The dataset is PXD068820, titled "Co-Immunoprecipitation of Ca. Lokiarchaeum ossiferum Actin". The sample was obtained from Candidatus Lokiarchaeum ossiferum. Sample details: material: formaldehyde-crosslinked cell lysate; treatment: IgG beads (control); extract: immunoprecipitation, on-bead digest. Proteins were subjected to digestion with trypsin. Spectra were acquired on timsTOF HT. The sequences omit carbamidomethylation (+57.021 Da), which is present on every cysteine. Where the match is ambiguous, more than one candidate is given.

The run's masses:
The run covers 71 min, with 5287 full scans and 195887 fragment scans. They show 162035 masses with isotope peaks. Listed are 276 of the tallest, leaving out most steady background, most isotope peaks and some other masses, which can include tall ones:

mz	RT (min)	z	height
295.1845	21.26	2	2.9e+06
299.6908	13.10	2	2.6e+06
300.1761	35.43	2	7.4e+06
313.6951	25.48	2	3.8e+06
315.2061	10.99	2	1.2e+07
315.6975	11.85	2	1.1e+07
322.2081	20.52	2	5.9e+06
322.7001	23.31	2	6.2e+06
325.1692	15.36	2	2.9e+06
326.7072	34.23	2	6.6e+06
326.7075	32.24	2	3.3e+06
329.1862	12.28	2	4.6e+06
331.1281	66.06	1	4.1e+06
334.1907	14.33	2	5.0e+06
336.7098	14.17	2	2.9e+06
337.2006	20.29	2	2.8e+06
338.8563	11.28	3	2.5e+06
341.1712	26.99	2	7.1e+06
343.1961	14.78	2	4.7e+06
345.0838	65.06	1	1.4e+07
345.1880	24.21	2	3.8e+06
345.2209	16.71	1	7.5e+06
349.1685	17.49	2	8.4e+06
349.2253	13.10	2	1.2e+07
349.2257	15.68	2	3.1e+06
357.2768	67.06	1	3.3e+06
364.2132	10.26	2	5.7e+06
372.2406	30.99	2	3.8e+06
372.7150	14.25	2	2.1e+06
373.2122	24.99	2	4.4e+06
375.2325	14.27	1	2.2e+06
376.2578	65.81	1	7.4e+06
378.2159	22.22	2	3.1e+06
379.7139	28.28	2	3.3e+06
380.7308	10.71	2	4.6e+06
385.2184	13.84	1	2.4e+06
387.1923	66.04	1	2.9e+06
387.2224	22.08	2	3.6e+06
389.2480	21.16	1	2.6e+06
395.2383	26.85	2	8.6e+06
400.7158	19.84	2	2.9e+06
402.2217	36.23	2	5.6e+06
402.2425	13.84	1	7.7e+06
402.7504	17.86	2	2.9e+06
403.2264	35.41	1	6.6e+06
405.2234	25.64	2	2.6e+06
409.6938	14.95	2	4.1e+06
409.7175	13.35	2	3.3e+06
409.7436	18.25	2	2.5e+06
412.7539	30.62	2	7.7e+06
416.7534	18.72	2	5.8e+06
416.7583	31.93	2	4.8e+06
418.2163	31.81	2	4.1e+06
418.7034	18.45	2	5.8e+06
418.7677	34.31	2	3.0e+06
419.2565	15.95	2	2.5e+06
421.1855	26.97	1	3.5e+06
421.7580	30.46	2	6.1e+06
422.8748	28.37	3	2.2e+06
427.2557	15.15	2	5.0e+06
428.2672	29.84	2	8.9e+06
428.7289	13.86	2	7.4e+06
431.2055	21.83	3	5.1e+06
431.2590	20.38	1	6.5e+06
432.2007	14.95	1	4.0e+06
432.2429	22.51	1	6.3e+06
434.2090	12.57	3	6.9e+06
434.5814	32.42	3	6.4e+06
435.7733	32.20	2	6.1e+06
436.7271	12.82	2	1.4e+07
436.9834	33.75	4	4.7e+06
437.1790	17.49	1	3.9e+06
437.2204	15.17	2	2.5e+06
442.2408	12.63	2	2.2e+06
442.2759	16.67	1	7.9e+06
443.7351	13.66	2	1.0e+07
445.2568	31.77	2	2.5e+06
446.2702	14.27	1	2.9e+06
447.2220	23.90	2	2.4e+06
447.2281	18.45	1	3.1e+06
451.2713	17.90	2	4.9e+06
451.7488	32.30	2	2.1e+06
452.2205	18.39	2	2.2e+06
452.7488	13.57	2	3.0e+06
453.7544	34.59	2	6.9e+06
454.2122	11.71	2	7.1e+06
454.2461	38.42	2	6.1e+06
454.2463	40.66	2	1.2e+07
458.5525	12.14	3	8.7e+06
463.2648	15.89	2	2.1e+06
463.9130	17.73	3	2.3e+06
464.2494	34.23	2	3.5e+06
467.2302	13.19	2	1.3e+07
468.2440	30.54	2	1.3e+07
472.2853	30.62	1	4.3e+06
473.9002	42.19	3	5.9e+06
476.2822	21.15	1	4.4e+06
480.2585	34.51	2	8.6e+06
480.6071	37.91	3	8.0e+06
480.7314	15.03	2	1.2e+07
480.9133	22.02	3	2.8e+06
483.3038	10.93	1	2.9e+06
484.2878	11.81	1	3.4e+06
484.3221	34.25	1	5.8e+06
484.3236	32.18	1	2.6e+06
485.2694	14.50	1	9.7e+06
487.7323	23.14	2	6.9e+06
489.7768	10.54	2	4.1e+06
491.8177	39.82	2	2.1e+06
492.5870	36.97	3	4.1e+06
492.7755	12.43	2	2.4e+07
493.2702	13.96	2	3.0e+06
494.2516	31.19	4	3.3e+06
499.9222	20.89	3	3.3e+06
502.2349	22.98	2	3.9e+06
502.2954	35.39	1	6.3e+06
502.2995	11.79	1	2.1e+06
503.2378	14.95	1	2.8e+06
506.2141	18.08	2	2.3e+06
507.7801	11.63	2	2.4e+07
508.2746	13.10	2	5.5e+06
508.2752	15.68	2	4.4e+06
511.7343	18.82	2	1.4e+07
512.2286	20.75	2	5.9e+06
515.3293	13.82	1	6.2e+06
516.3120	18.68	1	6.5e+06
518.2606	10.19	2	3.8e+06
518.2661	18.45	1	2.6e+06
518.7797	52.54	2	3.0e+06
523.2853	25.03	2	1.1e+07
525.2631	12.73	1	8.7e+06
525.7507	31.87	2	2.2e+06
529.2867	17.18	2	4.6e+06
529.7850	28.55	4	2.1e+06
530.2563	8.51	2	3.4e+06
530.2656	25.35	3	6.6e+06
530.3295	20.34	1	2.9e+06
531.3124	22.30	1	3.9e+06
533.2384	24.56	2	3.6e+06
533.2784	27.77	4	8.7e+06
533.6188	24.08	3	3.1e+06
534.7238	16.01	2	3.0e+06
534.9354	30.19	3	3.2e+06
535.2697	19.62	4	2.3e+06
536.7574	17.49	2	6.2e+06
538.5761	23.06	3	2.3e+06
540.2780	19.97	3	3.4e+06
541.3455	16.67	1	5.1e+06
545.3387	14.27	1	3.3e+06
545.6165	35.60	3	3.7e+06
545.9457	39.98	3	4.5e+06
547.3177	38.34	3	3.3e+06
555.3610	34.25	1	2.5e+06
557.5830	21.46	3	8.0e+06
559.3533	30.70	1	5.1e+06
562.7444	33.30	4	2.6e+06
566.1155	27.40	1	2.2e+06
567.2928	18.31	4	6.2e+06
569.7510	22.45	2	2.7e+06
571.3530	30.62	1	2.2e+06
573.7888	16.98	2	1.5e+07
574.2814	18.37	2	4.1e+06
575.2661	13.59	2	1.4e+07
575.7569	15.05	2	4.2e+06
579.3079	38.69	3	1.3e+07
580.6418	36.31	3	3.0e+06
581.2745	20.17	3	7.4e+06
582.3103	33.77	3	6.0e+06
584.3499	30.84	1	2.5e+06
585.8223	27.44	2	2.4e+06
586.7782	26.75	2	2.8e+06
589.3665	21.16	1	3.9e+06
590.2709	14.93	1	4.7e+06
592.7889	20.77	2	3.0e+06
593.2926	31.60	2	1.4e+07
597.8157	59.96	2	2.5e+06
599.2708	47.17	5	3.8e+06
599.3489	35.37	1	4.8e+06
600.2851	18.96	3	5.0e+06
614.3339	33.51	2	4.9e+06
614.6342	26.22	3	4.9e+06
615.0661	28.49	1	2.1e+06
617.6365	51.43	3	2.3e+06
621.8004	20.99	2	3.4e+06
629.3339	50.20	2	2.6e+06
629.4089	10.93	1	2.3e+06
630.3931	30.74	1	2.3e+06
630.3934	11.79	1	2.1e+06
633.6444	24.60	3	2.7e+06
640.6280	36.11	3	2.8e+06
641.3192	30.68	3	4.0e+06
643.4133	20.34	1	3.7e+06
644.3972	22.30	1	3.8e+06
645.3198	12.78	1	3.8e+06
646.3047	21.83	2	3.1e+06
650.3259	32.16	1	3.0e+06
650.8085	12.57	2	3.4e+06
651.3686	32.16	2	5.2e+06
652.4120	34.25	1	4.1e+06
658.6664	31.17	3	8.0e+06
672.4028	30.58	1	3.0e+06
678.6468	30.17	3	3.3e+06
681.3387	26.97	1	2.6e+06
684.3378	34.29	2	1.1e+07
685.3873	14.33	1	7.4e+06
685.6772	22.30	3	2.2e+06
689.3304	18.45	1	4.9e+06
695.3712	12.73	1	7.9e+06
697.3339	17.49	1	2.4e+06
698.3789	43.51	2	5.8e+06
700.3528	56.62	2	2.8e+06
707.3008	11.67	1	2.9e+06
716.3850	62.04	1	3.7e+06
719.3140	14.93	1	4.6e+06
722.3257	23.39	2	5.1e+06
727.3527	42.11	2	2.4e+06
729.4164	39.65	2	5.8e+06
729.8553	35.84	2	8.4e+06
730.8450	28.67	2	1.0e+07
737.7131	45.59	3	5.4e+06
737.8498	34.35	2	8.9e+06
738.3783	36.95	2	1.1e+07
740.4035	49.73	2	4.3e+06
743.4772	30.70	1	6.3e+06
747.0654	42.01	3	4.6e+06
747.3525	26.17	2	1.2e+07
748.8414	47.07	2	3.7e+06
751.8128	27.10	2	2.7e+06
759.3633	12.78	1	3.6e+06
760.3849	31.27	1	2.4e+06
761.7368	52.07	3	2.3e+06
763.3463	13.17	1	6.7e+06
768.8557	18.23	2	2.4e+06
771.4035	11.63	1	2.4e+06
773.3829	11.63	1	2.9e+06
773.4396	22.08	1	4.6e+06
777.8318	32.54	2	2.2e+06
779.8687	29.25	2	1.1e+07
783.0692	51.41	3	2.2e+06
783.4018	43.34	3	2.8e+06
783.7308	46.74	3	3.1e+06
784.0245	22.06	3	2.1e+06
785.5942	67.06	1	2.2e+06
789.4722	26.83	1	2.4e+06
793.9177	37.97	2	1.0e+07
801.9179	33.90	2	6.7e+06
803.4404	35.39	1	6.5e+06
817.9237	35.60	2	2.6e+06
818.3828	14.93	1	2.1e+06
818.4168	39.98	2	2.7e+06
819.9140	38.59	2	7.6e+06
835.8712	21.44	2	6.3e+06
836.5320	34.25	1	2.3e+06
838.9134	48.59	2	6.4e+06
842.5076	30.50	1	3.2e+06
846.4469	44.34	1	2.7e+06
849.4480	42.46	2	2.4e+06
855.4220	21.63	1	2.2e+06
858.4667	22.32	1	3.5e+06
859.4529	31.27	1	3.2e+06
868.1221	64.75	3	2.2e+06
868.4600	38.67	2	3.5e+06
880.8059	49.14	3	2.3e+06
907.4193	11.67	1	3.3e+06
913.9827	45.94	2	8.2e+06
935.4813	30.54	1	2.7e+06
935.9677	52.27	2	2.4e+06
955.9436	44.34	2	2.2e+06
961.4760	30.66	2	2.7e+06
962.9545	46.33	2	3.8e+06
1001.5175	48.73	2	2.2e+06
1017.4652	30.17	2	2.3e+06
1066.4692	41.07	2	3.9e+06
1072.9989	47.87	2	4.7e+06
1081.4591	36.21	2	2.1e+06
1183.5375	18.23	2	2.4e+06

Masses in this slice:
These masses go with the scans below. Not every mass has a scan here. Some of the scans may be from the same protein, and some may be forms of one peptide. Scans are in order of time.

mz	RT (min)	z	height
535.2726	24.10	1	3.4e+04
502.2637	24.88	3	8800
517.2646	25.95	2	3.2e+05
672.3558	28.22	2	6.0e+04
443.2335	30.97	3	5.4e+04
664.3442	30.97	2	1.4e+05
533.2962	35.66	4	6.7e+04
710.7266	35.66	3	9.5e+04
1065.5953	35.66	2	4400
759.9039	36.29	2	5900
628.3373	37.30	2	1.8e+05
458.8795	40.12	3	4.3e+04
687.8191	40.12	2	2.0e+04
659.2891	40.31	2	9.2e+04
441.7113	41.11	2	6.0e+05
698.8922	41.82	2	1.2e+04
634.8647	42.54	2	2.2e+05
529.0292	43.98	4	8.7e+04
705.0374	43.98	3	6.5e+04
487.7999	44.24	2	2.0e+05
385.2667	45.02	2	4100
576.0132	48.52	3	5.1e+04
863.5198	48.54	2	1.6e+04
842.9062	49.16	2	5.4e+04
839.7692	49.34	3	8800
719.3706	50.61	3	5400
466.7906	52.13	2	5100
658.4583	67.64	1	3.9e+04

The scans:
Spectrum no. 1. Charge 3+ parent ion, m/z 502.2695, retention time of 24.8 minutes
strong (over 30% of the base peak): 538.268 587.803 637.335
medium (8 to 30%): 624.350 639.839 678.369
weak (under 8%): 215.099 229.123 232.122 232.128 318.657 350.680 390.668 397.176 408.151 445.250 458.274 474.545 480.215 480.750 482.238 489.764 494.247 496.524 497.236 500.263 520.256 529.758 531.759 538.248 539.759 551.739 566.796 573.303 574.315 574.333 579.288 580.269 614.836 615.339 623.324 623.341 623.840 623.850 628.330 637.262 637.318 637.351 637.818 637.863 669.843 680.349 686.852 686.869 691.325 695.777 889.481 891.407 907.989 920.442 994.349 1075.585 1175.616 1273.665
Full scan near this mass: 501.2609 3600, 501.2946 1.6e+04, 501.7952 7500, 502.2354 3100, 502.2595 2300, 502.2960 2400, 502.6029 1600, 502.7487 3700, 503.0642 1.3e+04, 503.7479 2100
What it could be:
- LAAERHPNADVVVN (confidence 99%)
From: ATP citrate synthase (NEF87_000072, A0ABY6HJT3)
Marked peaks: 215.099 y2-NH3, 232.128 y2, 480.750 b9^2, 494.247 int. AERH, 497.236 int. PNADV, 529.758 b10-NH3^2, 538.268 b10^2, 579.288 b11-NH3^2, 587.803 b11^2, 628.330 b12-H2O^2, 637.335 b12^2, 678.369 b6, 686.869 b13^2, 1273.665 b12

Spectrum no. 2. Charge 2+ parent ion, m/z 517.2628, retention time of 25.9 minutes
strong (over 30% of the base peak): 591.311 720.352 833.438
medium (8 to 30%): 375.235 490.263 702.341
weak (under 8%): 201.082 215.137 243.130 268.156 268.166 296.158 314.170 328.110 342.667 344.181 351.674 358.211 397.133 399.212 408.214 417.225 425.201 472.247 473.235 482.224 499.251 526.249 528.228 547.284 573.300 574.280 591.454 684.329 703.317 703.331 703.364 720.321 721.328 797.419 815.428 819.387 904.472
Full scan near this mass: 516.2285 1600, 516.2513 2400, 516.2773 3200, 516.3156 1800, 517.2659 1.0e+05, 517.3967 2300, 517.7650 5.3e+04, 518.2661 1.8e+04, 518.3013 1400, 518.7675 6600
What it could be:
- EALETDSIR (confidence 99%)
From: ATP citrate synthase (NEF87_000072, A0ABY6HJT3)
Marked peaks: 296.158 y5^2, 314.170 b3, 344.181 int. LET, 351.674 y6-H2O^2, 358.211 y3-NH3, 375.235 y3, 408.214 y7-H2O^2, 417.225 y7^2, 425.201 b4-H2O, 472.247 y4-H2O, 473.235 y4-NH3, 490.263 y4, 526.249 b5-H2O, 573.300 y5-H2O, 574.280 y5-NH3, 591.311 y5, 702.341 y6-H2O, 703.331 y6-NH3, 720.352 y6, 815.428 y7-H2O, 833.438 y7, 904.472 y8

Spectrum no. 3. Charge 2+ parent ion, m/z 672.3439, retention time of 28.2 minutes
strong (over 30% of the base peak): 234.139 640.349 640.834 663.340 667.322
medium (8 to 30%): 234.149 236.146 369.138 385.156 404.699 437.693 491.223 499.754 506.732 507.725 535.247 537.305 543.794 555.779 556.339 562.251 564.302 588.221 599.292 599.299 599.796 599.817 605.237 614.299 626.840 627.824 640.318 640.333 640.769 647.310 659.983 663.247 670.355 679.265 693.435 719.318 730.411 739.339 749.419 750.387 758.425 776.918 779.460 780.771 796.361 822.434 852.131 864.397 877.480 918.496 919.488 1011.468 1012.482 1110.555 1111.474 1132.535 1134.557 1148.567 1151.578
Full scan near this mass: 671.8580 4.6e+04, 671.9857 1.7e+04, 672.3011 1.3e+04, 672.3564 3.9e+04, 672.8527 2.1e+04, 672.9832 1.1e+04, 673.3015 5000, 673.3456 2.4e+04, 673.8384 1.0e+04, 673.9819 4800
What it could be:
- M(+15.99)YRPGSVGFVSK (confidence 99%)
From: ATP citrate synthase (NEF87_000072, A0ABY6HJT3)
Marked peaks: 234.149 y2, 537.305 y5, 555.779 b10^2, 599.292 b11^2, 640.349 prec-CH4SO^2, 663.340 prec-H2O^2, 864.397 b8, 877.480 y9, 1011.468 b9, 1110.555 b10

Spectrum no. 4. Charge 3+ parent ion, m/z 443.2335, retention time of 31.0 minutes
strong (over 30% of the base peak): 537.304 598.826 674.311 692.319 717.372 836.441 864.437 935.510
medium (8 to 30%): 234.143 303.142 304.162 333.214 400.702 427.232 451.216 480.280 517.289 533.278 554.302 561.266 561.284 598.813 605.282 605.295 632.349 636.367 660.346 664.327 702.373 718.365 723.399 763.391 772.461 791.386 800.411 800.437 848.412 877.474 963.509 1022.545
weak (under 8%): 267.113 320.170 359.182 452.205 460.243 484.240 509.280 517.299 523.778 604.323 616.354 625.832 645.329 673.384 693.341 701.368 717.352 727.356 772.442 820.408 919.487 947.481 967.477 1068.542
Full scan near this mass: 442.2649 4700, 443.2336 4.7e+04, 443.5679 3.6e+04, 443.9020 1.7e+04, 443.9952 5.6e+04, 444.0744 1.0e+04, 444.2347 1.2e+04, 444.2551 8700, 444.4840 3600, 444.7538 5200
Relative to scan 3, this peptide measures about 15.99 Da lighter. Shared peaks include scan 3's y2, y5 and y9. Moved by the same mass: scan 3's b8 to 848.412.
What it could be:
- MYRPGSVGFVSK (confidence 99%)
From: ATP citrate synthase (NEF87_000072, A0ABY6HJT3)
Marked peaks: 234.143 y2, 267.113 a2, 303.142 b5^2, 304.162 int. VGF, 320.170 int. YR, 333.214 y3, 451.216 b3, 480.280 y4, 517.289 y10^2, 537.304 y5, 598.826 y11^2, 605.282 b5, 636.367 y6, 674.311 b6-H2O, 692.319 b6, 723.399 y7, 763.391 y8-NH3, 791.386 b7, 820.408 a8, 848.412 b8, 877.474 y9

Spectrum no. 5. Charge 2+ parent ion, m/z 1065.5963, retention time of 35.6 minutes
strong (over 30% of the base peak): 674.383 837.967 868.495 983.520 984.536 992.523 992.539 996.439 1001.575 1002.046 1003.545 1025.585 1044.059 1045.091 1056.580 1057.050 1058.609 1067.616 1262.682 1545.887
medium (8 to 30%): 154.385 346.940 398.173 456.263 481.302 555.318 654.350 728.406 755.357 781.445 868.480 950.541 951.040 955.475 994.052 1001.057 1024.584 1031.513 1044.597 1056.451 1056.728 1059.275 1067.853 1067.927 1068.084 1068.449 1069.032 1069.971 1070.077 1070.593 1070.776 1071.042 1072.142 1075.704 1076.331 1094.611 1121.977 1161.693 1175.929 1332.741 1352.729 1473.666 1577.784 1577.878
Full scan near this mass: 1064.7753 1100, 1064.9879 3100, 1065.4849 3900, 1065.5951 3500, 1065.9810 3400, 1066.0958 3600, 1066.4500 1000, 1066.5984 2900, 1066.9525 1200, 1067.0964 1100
What it could be:
- ETPSVAAVIRPTQGPAVATHK (confidence 90%)
From: ATP citrate synthase (NEF87_000072, A0ABY6HJT3)
Marked peaks: 456.263 y4, 555.318 y5, 837.967 b17^2, 868.480 b9, 950.541 y19^2, 951.040 y19^2+i, 983.520 b20-H2O^2, 992.523 y10-NH3, 992.539 b20^2, 1001.057 y20^2, 1024.584 b10, 1056.580 prec-H2O^2, 1262.682 y12, 1332.741 b13-H2O, 1545.887 y15

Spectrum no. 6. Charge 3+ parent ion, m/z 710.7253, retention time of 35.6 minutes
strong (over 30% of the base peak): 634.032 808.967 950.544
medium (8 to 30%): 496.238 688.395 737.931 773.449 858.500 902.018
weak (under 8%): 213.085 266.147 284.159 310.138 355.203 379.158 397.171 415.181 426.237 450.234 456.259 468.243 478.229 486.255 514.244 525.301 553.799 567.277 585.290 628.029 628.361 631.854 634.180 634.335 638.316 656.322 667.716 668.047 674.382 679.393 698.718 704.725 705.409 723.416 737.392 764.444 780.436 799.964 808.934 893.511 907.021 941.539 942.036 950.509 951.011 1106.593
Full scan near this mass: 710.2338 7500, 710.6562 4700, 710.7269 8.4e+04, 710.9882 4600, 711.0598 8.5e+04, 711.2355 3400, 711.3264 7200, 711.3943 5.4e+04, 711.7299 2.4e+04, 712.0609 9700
What it could be:
- ETPSVAAVIRPTQGPAVATHK (confidence 99%)
From: ATP citrate synthase (NEF87_000072, A0ABY6HJT3)
Marked peaks: 213.085 b2-H2O, 284.159 int. PSV, 310.138 b3-H2O, 397.171 b4-H2O, 415.181 b4, 426.237 int. PSVAA, 456.259 y4, 486.255 a5, 496.238 b5-H2O, 514.244 b5, 525.301 int. PSVAAV, 553.799 y11^2, 567.277 b6-H2O, 585.290 b6, 631.854 y12^2, 634.032 y19^3, 638.316 b7-H2O, 656.322 b7, 667.716 y20^3, 668.047 y20^3+i, 679.393 y13-H2O^2, 688.395 y13^2, 704.725 prec-H2O^3, 705.409 y7-H2O, 723.416 y7, 737.392 b8-H2O, 737.931 y14^2, 764.444 y15-H2O^2, 773.449 y15^2, 780.436 y8, 799.964 y16-H2O^2, 808.967 y16^2, 858.500 y17^2, 893.511 y18-NH3^2, 902.018 y18^2, 941.539 y19-H2O^2, 942.036 y19-NH3^2, 950.544 y19^2, 1106.593 y11

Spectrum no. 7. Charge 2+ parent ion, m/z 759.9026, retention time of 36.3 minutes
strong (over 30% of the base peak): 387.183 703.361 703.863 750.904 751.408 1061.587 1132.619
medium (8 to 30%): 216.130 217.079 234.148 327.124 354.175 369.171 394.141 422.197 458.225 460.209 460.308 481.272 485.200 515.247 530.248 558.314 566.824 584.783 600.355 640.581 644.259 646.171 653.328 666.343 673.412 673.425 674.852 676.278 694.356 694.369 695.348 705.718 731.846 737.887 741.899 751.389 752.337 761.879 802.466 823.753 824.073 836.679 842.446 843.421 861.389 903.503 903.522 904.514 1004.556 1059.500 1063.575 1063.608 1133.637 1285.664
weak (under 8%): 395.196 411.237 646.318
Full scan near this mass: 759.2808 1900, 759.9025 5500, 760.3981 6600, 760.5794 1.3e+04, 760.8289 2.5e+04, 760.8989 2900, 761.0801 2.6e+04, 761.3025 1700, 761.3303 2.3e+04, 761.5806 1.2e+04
What it could be:
- IGN(+0.98)TAGTTENVILSK (confidence 95%)
From: ATP citrate synthase (NEF87_000072, A0ABY6HJT3)
Marked peaks: 234.148 y2, 369.171 b4-H2O, 387.183 b4, 458.225 b5, 460.308 y4, 515.247 b6, 566.824 y11^2, 666.343 y13-NH3^2, 673.425 y6, 674.852 y13^2, 694.356 y14-H2O^2, 703.361 y14^2, 703.863 y14^2+i, 750.904 prec-H2O^2, 751.389 prec-NH3^2, 751.408 prec-H2O^2+i, 802.466 y7, 903.522 y8, 1004.556 y9, 1059.500 b11, 1061.587 y10, 1132.619 y11, 1285.664 b13

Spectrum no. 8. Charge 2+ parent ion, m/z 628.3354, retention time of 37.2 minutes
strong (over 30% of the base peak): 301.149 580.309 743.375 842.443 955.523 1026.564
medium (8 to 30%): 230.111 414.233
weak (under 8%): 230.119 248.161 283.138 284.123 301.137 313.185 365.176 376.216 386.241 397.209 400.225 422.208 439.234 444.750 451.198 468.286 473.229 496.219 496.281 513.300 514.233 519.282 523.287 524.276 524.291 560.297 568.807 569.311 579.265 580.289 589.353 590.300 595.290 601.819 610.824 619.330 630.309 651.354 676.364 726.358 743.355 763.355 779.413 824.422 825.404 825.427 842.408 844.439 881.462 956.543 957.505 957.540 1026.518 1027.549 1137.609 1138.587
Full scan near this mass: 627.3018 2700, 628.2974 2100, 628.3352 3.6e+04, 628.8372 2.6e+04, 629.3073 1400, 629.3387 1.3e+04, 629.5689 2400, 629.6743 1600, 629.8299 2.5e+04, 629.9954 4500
What it could be:
- TQAIVYGFQTK (confidence 99%)
From: ATP citrate synthase (NEF87_000072, A0ABY6HJT3)
Marked peaks: 230.111 b2, 248.161 y2, 283.138 b3-H2O, 284.123 b3-NH3, 301.149 b3, 313.185 int. QAI, 376.216 y3, 386.241 a4, 397.209 b4-NH3, 414.233 b4, 496.219 int. YGFQ, 496.281 b5-NH3, 513.300 b5, 523.287 y4, 568.807 y10-H2O^2, 569.311 y10-NH3^2, 580.309 y5, 619.330 prec-H2O^2, 676.364 b6, 726.358 y6-NH3, 743.375 y6, 824.422 y7-H2O, 825.404 y7-NH3, 842.443 y7, 955.523 y8, 1026.564 y9, 1137.609 y10-NH3

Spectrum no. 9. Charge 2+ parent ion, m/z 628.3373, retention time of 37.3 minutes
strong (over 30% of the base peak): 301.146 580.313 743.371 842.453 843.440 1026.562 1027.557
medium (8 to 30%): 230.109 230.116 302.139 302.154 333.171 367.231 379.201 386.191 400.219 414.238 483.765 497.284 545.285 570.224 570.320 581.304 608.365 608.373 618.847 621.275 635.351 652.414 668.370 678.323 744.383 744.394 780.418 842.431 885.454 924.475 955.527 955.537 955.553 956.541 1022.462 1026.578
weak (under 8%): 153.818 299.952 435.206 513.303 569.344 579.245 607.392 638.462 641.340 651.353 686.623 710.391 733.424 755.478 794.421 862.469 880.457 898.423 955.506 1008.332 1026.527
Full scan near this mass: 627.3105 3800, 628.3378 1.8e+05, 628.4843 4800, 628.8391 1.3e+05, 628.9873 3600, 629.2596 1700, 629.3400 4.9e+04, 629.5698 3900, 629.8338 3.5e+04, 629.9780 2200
Same precursor as scan 8 and at about the same time. Recurring here: that scan's b3, b4, b5, y5, y6, y7, y8 and y9.
What it could be:
- TQAIVYGFQTK (confidence 99%)
From: ATP citrate synthase (NEF87_000072, A0ABY6HJT3)
Marked peaks: 230.116 b2, 301.146 b3, 414.238 b4, 513.303 b5, 580.313 y5, 743.371 y6, 842.431 y7, 880.457 b8, 955.527 y8, 1026.562 y9, 1027.557 y9+i

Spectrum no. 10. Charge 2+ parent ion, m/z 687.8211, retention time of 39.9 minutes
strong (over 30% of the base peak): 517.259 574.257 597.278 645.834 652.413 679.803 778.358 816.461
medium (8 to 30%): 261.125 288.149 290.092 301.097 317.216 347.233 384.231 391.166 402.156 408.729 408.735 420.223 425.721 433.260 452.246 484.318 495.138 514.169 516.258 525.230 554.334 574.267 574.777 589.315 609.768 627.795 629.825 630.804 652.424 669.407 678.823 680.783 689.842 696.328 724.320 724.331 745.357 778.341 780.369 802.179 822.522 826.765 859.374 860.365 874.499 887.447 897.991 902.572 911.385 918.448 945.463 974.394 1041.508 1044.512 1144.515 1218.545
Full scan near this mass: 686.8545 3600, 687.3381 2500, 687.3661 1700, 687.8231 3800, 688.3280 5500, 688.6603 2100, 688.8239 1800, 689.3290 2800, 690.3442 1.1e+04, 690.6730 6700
What it could be:
- RMIDFDYVCR (confidence 95%)
From: ATP citrate synthase (NEF87_000072, A0ABY6HJT3)
Marked peaks: 288.149 b2, 516.258 b4, 525.230 int. FDYV, 597.278 y4, 609.768 y9^2, 678.823 prec-H2O^2, 778.358 b6, 859.374 y6, 974.394 y7, 1218.545 y9

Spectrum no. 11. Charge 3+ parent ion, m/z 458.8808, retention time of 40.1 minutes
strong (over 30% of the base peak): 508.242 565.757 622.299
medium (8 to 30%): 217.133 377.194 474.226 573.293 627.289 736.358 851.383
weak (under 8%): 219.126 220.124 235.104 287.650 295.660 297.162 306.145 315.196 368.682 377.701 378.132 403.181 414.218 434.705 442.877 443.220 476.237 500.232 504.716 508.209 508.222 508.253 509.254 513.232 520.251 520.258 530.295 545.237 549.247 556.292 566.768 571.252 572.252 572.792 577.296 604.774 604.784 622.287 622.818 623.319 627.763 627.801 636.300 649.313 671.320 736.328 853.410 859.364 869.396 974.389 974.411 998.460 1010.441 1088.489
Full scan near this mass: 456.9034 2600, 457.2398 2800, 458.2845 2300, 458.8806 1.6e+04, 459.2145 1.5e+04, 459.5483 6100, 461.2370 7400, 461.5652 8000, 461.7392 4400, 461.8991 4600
What it could be:
- MIDFDYVCRR (confidence 99%)
From: ATP citrate synthase (NEF87_000072, A0ABY6HJT3)
Marked peaks: 217.133 a2, 295.660 y4^2, 368.682 y5-NH3^2, 377.194 y5^2, 378.132 int. DFD, 434.705 y6^2, 474.226 y3-NH3, 508.242 y7^2, 565.757 y8^2, 573.293 y4-NH3, 622.299 y9^2, 736.358 y5-NH3, 851.383 y6-NH3, 998.460 y7-NH3

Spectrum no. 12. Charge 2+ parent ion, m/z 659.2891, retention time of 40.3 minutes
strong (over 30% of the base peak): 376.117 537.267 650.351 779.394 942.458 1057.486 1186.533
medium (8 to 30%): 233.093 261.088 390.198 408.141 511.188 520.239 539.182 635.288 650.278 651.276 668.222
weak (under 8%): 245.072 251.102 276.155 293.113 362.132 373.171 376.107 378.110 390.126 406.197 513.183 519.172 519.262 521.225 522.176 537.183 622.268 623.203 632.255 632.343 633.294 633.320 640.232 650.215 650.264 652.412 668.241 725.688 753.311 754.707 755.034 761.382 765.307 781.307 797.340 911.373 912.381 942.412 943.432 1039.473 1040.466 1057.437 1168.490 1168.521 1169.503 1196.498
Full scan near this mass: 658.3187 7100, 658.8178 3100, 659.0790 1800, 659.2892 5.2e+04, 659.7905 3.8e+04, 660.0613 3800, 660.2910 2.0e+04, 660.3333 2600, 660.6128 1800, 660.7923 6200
What it could be:
- MEDYELFNEK (confidence 99%)
From: ATP citrate synthase (NEF87_000072, A0ABY6HJT3)
Marked peaks: 233.093 a2, 261.088 b2, 276.155 y2, 293.113 int. YE, 373.171 y3-NH3, 376.117 b3, 390.198 y3, 406.197 int. YEL, 408.141 int. EDY, 511.188 a4, 519.262 y4-H2O, 520.239 y4-NH3, 521.225 int. DYEL, 537.183 int. EDYE, 537.267 y4, 539.182 b4, 632.343 y5-H2O, 633.320 y5-NH3, 640.232 a5, 650.215 b5-H2O, 650.278 prec-H2O^2, 650.351 y5, 668.222 b5, 753.311 a6, 761.382 y6-H2O, 779.394 y6, 781.307 b6, 942.458 y7, 1039.473 y8-H2O, 1040.466 y8-NH3, 1057.486 y8, 1168.521 y9-H2O, 1169.503 y9-NH3, 1186.533 y9

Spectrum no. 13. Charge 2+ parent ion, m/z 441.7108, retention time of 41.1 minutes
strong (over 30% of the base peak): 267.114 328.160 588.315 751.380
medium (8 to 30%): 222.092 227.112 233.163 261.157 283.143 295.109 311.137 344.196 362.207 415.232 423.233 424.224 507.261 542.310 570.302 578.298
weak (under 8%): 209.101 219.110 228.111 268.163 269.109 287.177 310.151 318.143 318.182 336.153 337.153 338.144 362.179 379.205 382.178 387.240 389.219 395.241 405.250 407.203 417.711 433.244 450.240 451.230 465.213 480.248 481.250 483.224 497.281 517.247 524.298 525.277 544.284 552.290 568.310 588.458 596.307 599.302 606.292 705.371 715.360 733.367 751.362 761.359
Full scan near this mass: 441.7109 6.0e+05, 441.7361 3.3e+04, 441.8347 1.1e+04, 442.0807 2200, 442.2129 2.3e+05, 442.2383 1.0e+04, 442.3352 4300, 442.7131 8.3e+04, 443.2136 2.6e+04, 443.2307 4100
What it could be: not identified

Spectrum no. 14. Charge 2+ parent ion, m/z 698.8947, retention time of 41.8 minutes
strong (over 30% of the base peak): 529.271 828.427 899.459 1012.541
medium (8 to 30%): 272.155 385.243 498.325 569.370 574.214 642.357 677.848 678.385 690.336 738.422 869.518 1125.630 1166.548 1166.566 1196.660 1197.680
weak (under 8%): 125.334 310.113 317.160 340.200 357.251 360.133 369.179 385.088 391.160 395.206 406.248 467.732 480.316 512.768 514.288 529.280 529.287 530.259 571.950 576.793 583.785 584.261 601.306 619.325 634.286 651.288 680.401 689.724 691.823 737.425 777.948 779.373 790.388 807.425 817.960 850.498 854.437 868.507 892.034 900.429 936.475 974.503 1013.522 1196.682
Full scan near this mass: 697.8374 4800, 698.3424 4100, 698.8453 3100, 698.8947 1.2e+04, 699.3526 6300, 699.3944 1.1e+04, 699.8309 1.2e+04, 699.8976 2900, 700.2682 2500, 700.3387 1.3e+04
What it could be:
- TVAIIAEGIPERQ (confidence 99%)
From: ATP citrate synthase (NEF87_000072, A0ABY6HJT3)
Marked peaks: 272.155 b3, 357.251 a4, 385.243 b4, 480.316 b5-H2O, 498.325 b5, 529.271 y4, 569.370 b6, 642.357 y5, 680.401 b7-H2O, 737.425 b8-H2O, 828.427 y7, 850.498 b9-H2O, 868.507 b9, 899.459 y8, 1012.541 y9, 1125.630 y10, 1196.660 y11

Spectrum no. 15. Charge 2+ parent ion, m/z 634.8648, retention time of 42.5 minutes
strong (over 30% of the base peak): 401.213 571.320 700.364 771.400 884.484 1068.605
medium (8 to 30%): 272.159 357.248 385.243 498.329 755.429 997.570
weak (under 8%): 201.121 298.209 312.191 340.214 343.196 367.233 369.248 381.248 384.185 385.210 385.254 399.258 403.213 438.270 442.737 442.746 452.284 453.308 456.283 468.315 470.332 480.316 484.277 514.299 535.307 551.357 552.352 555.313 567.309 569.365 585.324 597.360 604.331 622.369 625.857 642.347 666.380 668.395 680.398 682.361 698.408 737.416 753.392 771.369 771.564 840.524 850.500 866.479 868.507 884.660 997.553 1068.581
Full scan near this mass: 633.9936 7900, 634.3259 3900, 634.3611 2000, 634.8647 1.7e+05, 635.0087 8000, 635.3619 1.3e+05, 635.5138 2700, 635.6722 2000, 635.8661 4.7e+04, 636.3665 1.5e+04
Against scan 14, this peptide measures about 128.06 Da lighter. Shared peaks include that scan's b3, b4, b5, b6 and b9. Moved by the same mass: scan 14's y4 to 401.213 (y3 here), y5 to 514.299 (y4 here), y7 to 700.364 (y6 here), y8 to 771.400 (y7 here), y9 to 884.484 (y8 here).
What it could be:
- TVAIIAEGIPER (confidence 99%)
From: ATP citrate synthase (NEF87_000072, A0ABY6HJT3)
Marked peaks: 201.121 b2, 272.159 b3, 357.248 a4, 367.233 b4-H2O, 369.248 int. AIIA, 384.185 y3-NH3, 385.243 b4, 401.213 y3, 442.746 y8^2, 470.332 a5, 480.316 b5-H2O, 498.329 b5, 514.299 y4, 551.357 b6-H2O, 569.365 b6, 571.320 y5, 625.857 prec-H2O^2, 680.398 b7-H2O, 698.408 b7, 700.364 y6, 737.416 b8-H2O, 753.392 y7-H2O, 755.429 b8, 771.400 y7, 840.524 a9, 850.500 b9-H2O, 866.479 y8-H2O, 868.507 b9, 884.484 y8, 997.570 y9, 1068.605 y10

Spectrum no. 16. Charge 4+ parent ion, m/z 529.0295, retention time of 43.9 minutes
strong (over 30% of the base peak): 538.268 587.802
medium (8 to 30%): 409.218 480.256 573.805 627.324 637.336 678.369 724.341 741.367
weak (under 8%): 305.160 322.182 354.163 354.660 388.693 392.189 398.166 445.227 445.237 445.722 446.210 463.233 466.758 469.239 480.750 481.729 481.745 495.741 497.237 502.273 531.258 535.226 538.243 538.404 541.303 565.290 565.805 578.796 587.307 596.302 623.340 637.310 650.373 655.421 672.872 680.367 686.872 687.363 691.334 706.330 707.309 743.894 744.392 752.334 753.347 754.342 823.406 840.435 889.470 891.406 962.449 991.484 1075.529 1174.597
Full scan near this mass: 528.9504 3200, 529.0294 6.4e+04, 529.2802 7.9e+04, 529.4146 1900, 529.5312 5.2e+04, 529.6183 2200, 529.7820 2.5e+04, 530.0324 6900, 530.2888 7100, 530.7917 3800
Against scan 1, the neutral mass is about 608.30 Da heavier. Shared peaks include that scan's b6, b9^2, b10^2, b11^2, b12^2 and b13^2. Moved by the same mass: that scan's y2 to 840.435 (y7 here).
What it could be:
- LAAERHPNADVVVNFASFR (confidence 99%)
From: ATP citrate synthase (NEF87_000072, A0ABY6HJT3)
Marked peaks: 305.160 y2-NH3, 392.189 y3-NH3, 398.166 int. PNAD, 409.218 y3, 445.237 b8^2, 463.233 y4-NH3, 480.256 y4, 480.750 b9^2, 497.237 int. PNADV, 538.268 b10^2, 541.303 b5, 578.796 b11-H2O^2, 587.802 b11^2, 596.302 int. PNADVV, 627.324 y5, 637.336 b12^2, 650.373 a6, 678.369 b6, 686.872 b13^2, 724.341 y6-NH3, 741.367 y6, 743.894 b14^2, 744.392 b14^2+i, 823.406 y7-NH3, 840.435 y7, 889.470 b8, 1075.529 b10, 1174.597 b11

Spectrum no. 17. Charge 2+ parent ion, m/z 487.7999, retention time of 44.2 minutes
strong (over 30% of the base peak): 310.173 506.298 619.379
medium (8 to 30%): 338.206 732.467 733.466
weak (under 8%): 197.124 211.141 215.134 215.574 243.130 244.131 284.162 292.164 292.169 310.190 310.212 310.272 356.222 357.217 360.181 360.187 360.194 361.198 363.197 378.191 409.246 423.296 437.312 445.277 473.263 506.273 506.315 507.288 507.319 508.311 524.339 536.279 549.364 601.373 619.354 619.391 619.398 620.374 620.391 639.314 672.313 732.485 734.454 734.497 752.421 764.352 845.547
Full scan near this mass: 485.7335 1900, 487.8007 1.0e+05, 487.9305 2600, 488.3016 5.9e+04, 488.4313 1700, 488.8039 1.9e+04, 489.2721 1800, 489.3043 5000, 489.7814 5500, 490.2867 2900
What it could be:
- EIIIPVYK (confidence 99%)
From: ATP citrate synthase (NEF87_000072, A0ABY6HJT3)
Marked peaks: 243.130 b2, 292.164 y2-H2O, 310.173 y2, 310.190 y5^2, 310.212 int. IPV, 338.206 b3-H2O, 356.222 b3, 409.246 y3, 423.296 int. IIPV, 437.312 int. IIIP, 506.298 y4, 619.379 y5, 732.467 y6, 845.547 y7

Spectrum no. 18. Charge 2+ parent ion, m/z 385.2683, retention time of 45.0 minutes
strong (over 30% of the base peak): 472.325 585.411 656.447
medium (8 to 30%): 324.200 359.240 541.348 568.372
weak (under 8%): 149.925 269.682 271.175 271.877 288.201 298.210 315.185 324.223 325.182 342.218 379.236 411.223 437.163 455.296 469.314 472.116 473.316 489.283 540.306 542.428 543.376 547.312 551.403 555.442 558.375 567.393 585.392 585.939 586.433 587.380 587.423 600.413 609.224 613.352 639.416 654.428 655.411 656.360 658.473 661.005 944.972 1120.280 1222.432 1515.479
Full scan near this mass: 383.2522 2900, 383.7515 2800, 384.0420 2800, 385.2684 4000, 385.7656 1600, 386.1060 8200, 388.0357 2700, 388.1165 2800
What it could be:
- LAILAIR (confidence 99%)
From: Aminopeptidase (NEF87_003113, A0ABY6HTI4)
Marked peaks: 271.175 y2-NH3, 288.201 y2, 298.210 b3, 342.218 y3-NH3, 359.240 y3, 455.296 y4-NH3, 472.325 y4, 568.372 y5-NH3, 585.411 y5, 639.416 y6-NH3, 656.447 y6

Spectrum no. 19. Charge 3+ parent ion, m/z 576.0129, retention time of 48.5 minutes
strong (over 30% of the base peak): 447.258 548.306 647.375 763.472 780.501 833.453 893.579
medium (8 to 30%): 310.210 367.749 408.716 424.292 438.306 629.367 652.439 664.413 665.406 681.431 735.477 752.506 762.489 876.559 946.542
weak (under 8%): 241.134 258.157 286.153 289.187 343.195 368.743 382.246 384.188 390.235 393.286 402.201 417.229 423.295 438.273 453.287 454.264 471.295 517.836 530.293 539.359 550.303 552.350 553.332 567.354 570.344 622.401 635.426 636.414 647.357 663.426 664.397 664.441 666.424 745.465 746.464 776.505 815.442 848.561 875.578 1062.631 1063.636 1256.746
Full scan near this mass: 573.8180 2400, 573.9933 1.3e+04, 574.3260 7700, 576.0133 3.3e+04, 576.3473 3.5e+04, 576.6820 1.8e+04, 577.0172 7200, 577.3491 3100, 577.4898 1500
What it could be:
- QITKPLVIWVTGTAAK (confidence 99%)
From: ATP citrate synthase (NEF87_000072, A0ABY6HJT3)
Marked peaks: 289.187 y3, 343.195 b3, 382.246 b7-NH3^2, 390.235 y4, 408.716 y8-NH3^2, 417.229 y8^2, 423.295 int. PLVI, 438.306 int. KPLV, 447.258 y5, 453.287 b4-H2O, 454.264 b4-NH3, 471.295 b4, 530.293 y6-H2O, 548.306 y6, 570.344 prec-NH3^3, 629.367 y7-H2O, 647.375 y7, 663.426 b6-H2O, 664.397 b6-NH3, 681.431 b6, 752.506 a7, 762.489 b7-H2O, 763.472 b7-NH3, 780.501 b7, 815.442 y8-H2O, 833.453 y8, 875.578 b8-H2O, 876.559 b8-NH3, 893.579 b8, 946.542 y9, 1062.631 b9-NH3, 1063.636 b9-NH3+i

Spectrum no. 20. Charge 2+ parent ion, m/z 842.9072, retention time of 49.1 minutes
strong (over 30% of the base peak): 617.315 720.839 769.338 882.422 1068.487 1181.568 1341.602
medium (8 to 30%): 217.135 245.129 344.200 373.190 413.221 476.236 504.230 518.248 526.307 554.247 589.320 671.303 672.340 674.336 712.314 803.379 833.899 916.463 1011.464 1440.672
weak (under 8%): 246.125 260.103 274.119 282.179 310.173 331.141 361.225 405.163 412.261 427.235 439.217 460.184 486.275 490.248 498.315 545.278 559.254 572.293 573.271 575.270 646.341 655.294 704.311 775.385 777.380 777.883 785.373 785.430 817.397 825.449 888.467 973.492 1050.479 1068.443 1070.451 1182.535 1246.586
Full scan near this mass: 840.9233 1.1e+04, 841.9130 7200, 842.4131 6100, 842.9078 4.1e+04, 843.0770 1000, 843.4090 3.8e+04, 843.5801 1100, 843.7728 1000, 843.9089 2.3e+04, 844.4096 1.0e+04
What it could be:
- MLVCLGEIGGTDEYK (confidence 99%)
From: ATP citrate synthase (NEF87_000072, A0ABY6HJT3)
Marked peaks: 217.135 a2, 245.129 b2, 310.173 y2, 344.200 b3, 373.190 int. LVC, 439.217 y3, 460.184 int. CLGE, 476.236 a4, 486.275 int. LVCL, 504.230 b4, 554.247 y4, 589.320 a5, 617.315 b5, 646.341 a6, 655.294 y5, 671.303 y12^2, 674.336 b6, 712.314 y6, 720.839 y13^2, 769.338 y7, 775.385 a7, 777.380 y14^2, 777.883 y14^2+i, 785.373 b7-H2O, 803.379 b7, 833.899 prec-H2O^2, 882.422 y8, 888.467 a8, 916.463 b8, 973.492 b9, 1011.464 y9, 1050.479 y10-H2O, 1068.487 y10, 1181.568 y11, 1246.586 b12, 1341.602 y12, 1440.672 y13

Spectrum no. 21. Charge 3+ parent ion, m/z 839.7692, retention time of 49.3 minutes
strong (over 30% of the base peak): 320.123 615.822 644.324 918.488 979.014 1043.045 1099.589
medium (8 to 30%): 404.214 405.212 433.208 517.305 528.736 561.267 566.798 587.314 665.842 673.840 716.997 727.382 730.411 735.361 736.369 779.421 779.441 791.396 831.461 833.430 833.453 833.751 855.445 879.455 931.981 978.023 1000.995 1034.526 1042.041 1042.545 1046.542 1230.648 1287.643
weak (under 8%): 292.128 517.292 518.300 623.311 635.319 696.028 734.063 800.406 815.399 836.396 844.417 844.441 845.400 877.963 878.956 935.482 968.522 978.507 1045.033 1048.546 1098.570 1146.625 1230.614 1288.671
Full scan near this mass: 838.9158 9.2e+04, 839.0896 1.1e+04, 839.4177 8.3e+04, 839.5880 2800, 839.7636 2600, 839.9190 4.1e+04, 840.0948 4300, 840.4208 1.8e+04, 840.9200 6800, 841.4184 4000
What it could be: unassigned

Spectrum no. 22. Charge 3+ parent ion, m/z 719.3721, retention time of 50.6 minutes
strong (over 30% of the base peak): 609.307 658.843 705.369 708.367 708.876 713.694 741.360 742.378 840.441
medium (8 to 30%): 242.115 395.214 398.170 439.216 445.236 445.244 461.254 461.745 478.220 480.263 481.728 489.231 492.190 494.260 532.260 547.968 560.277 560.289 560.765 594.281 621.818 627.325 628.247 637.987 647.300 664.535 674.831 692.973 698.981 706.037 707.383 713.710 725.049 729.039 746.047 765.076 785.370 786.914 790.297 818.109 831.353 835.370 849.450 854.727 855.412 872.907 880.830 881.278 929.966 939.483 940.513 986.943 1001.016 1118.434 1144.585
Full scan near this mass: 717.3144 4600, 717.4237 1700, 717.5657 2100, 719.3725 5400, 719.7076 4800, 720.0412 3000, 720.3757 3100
What it could be: not identified

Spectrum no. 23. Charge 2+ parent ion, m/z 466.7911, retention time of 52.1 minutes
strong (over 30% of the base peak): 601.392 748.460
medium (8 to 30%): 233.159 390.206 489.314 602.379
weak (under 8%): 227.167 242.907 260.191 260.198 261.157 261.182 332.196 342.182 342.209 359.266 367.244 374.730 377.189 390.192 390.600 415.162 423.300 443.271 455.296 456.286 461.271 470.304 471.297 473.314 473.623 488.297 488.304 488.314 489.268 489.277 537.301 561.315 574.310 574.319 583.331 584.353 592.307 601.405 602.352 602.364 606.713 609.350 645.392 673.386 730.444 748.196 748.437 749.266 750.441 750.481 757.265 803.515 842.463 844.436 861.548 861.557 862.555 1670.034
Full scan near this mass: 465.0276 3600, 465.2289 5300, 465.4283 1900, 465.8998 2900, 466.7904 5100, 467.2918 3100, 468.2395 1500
What it could be:
- ALFIEVLK (confidence 99%)
From: Aminopeptidase (NEF87_003113, A0ABY6HTI4)
Marked peaks: 260.198 y2, 332.196 b3, 359.266 y3, 374.730 y6^2, 470.304 y4-H2O, 488.304 y4, 489.268 int. FIEV, 574.319 b5, 601.392 y5, 673.386 b6, 730.444 y6-H2O, 748.460 y6, 861.548 y7

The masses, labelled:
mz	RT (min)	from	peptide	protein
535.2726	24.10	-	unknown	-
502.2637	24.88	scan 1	LAAERHPNADVVVN	ATP citrate synthase (A0ABY6HJT3)
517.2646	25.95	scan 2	EALETDSIR	ATP citrate synthase (A0ABY6HJT3)
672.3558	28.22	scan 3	M(+15.99)YRPGSVGFVSK	ATP citrate synthase (A0ABY6HJT3)
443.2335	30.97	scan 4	MYRPGSVGFVSK	ATP citrate synthase (A0ABY6HJT3)
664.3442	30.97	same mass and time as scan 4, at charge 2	MYRPGSVGFVSK	ATP citrate synthase (A0ABY6HJT3)
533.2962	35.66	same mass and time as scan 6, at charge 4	ETPSVAAVIRPTQGPAVATHK	ATP citrate synthase (A0ABY6HJT3)
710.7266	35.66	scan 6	ETPSVAAVIRPTQGPAVATHK	ATP citrate synthase (A0ABY6HJT3)
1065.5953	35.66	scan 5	ETPSVAAVIRPTQGPAVATHK	ATP citrate synthase (A0ABY6HJT3)
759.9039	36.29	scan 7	IGN(+0.98)TAGTTENVILSK	ATP citrate synthase (A0ABY6HJT3)
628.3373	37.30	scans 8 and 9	TQAIVYGFQTK	ATP citrate synthase (A0ABY6HJT3)
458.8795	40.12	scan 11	MIDFDYVCRR	ATP citrate synthase (A0ABY6HJT3)
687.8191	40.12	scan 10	RMIDFDYVCR	ATP citrate synthase (A0ABY6HJT3)
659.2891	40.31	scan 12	MEDYELFNEK	ATP citrate synthase (A0ABY6HJT3)
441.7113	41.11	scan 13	unknown	-
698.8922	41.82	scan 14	TVAIIAEGIPERQ	ATP citrate synthase (A0ABY6HJT3)
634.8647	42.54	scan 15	TVAIIAEGIPER	ATP citrate synthase (A0ABY6HJT3)
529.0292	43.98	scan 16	LAAERHPNADVVVNFASFR	ATP citrate synthase (A0ABY6HJT3)
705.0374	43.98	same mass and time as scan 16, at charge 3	LAAERHPNADVVVNFASFR	ATP citrate synthase (A0ABY6HJT3)
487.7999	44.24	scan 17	EIIIPVYK	ATP citrate synthase (A0ABY6HJT3)
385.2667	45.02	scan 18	LAILAIR	Aminopeptidase (A0ABY6HTI4)
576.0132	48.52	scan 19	QITKPLVIWVTGTAAK	ATP citrate synthase (A0ABY6HJT3)
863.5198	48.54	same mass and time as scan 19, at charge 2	QITKPLVIWVTGTAAK	ATP citrate synthase (A0ABY6HJT3)
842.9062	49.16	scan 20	MLVCLGEIGGTDEYK	ATP citrate synthase (A0ABY6HJT3)
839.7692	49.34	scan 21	unknown	-
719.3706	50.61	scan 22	unknown	-
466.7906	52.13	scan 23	ALFIEVLK	Aminopeptidase (A0ABY6HTI4)
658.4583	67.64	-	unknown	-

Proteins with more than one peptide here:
- Scans 1, 2, 3, 4, 5, 6, 7, 8, 9, 10, 11, 12, 14, 15, 16, 17, 19 and 20: 15 peptides of ATP citrate synthase (NEF87_000072, A0ABY6HJT3). These scans cover residues 1-21, 25-56, 63-70, 74-92, 100-121, 152-178, 228-242 and 251-266 of its 610 residues.
- Scans 18 and 23: 2 peptides of Aminopeptidase (NEF87_003113, A0ABY6HTI4). These scans cover residues 9-15 and 40-47 of its 370 residues.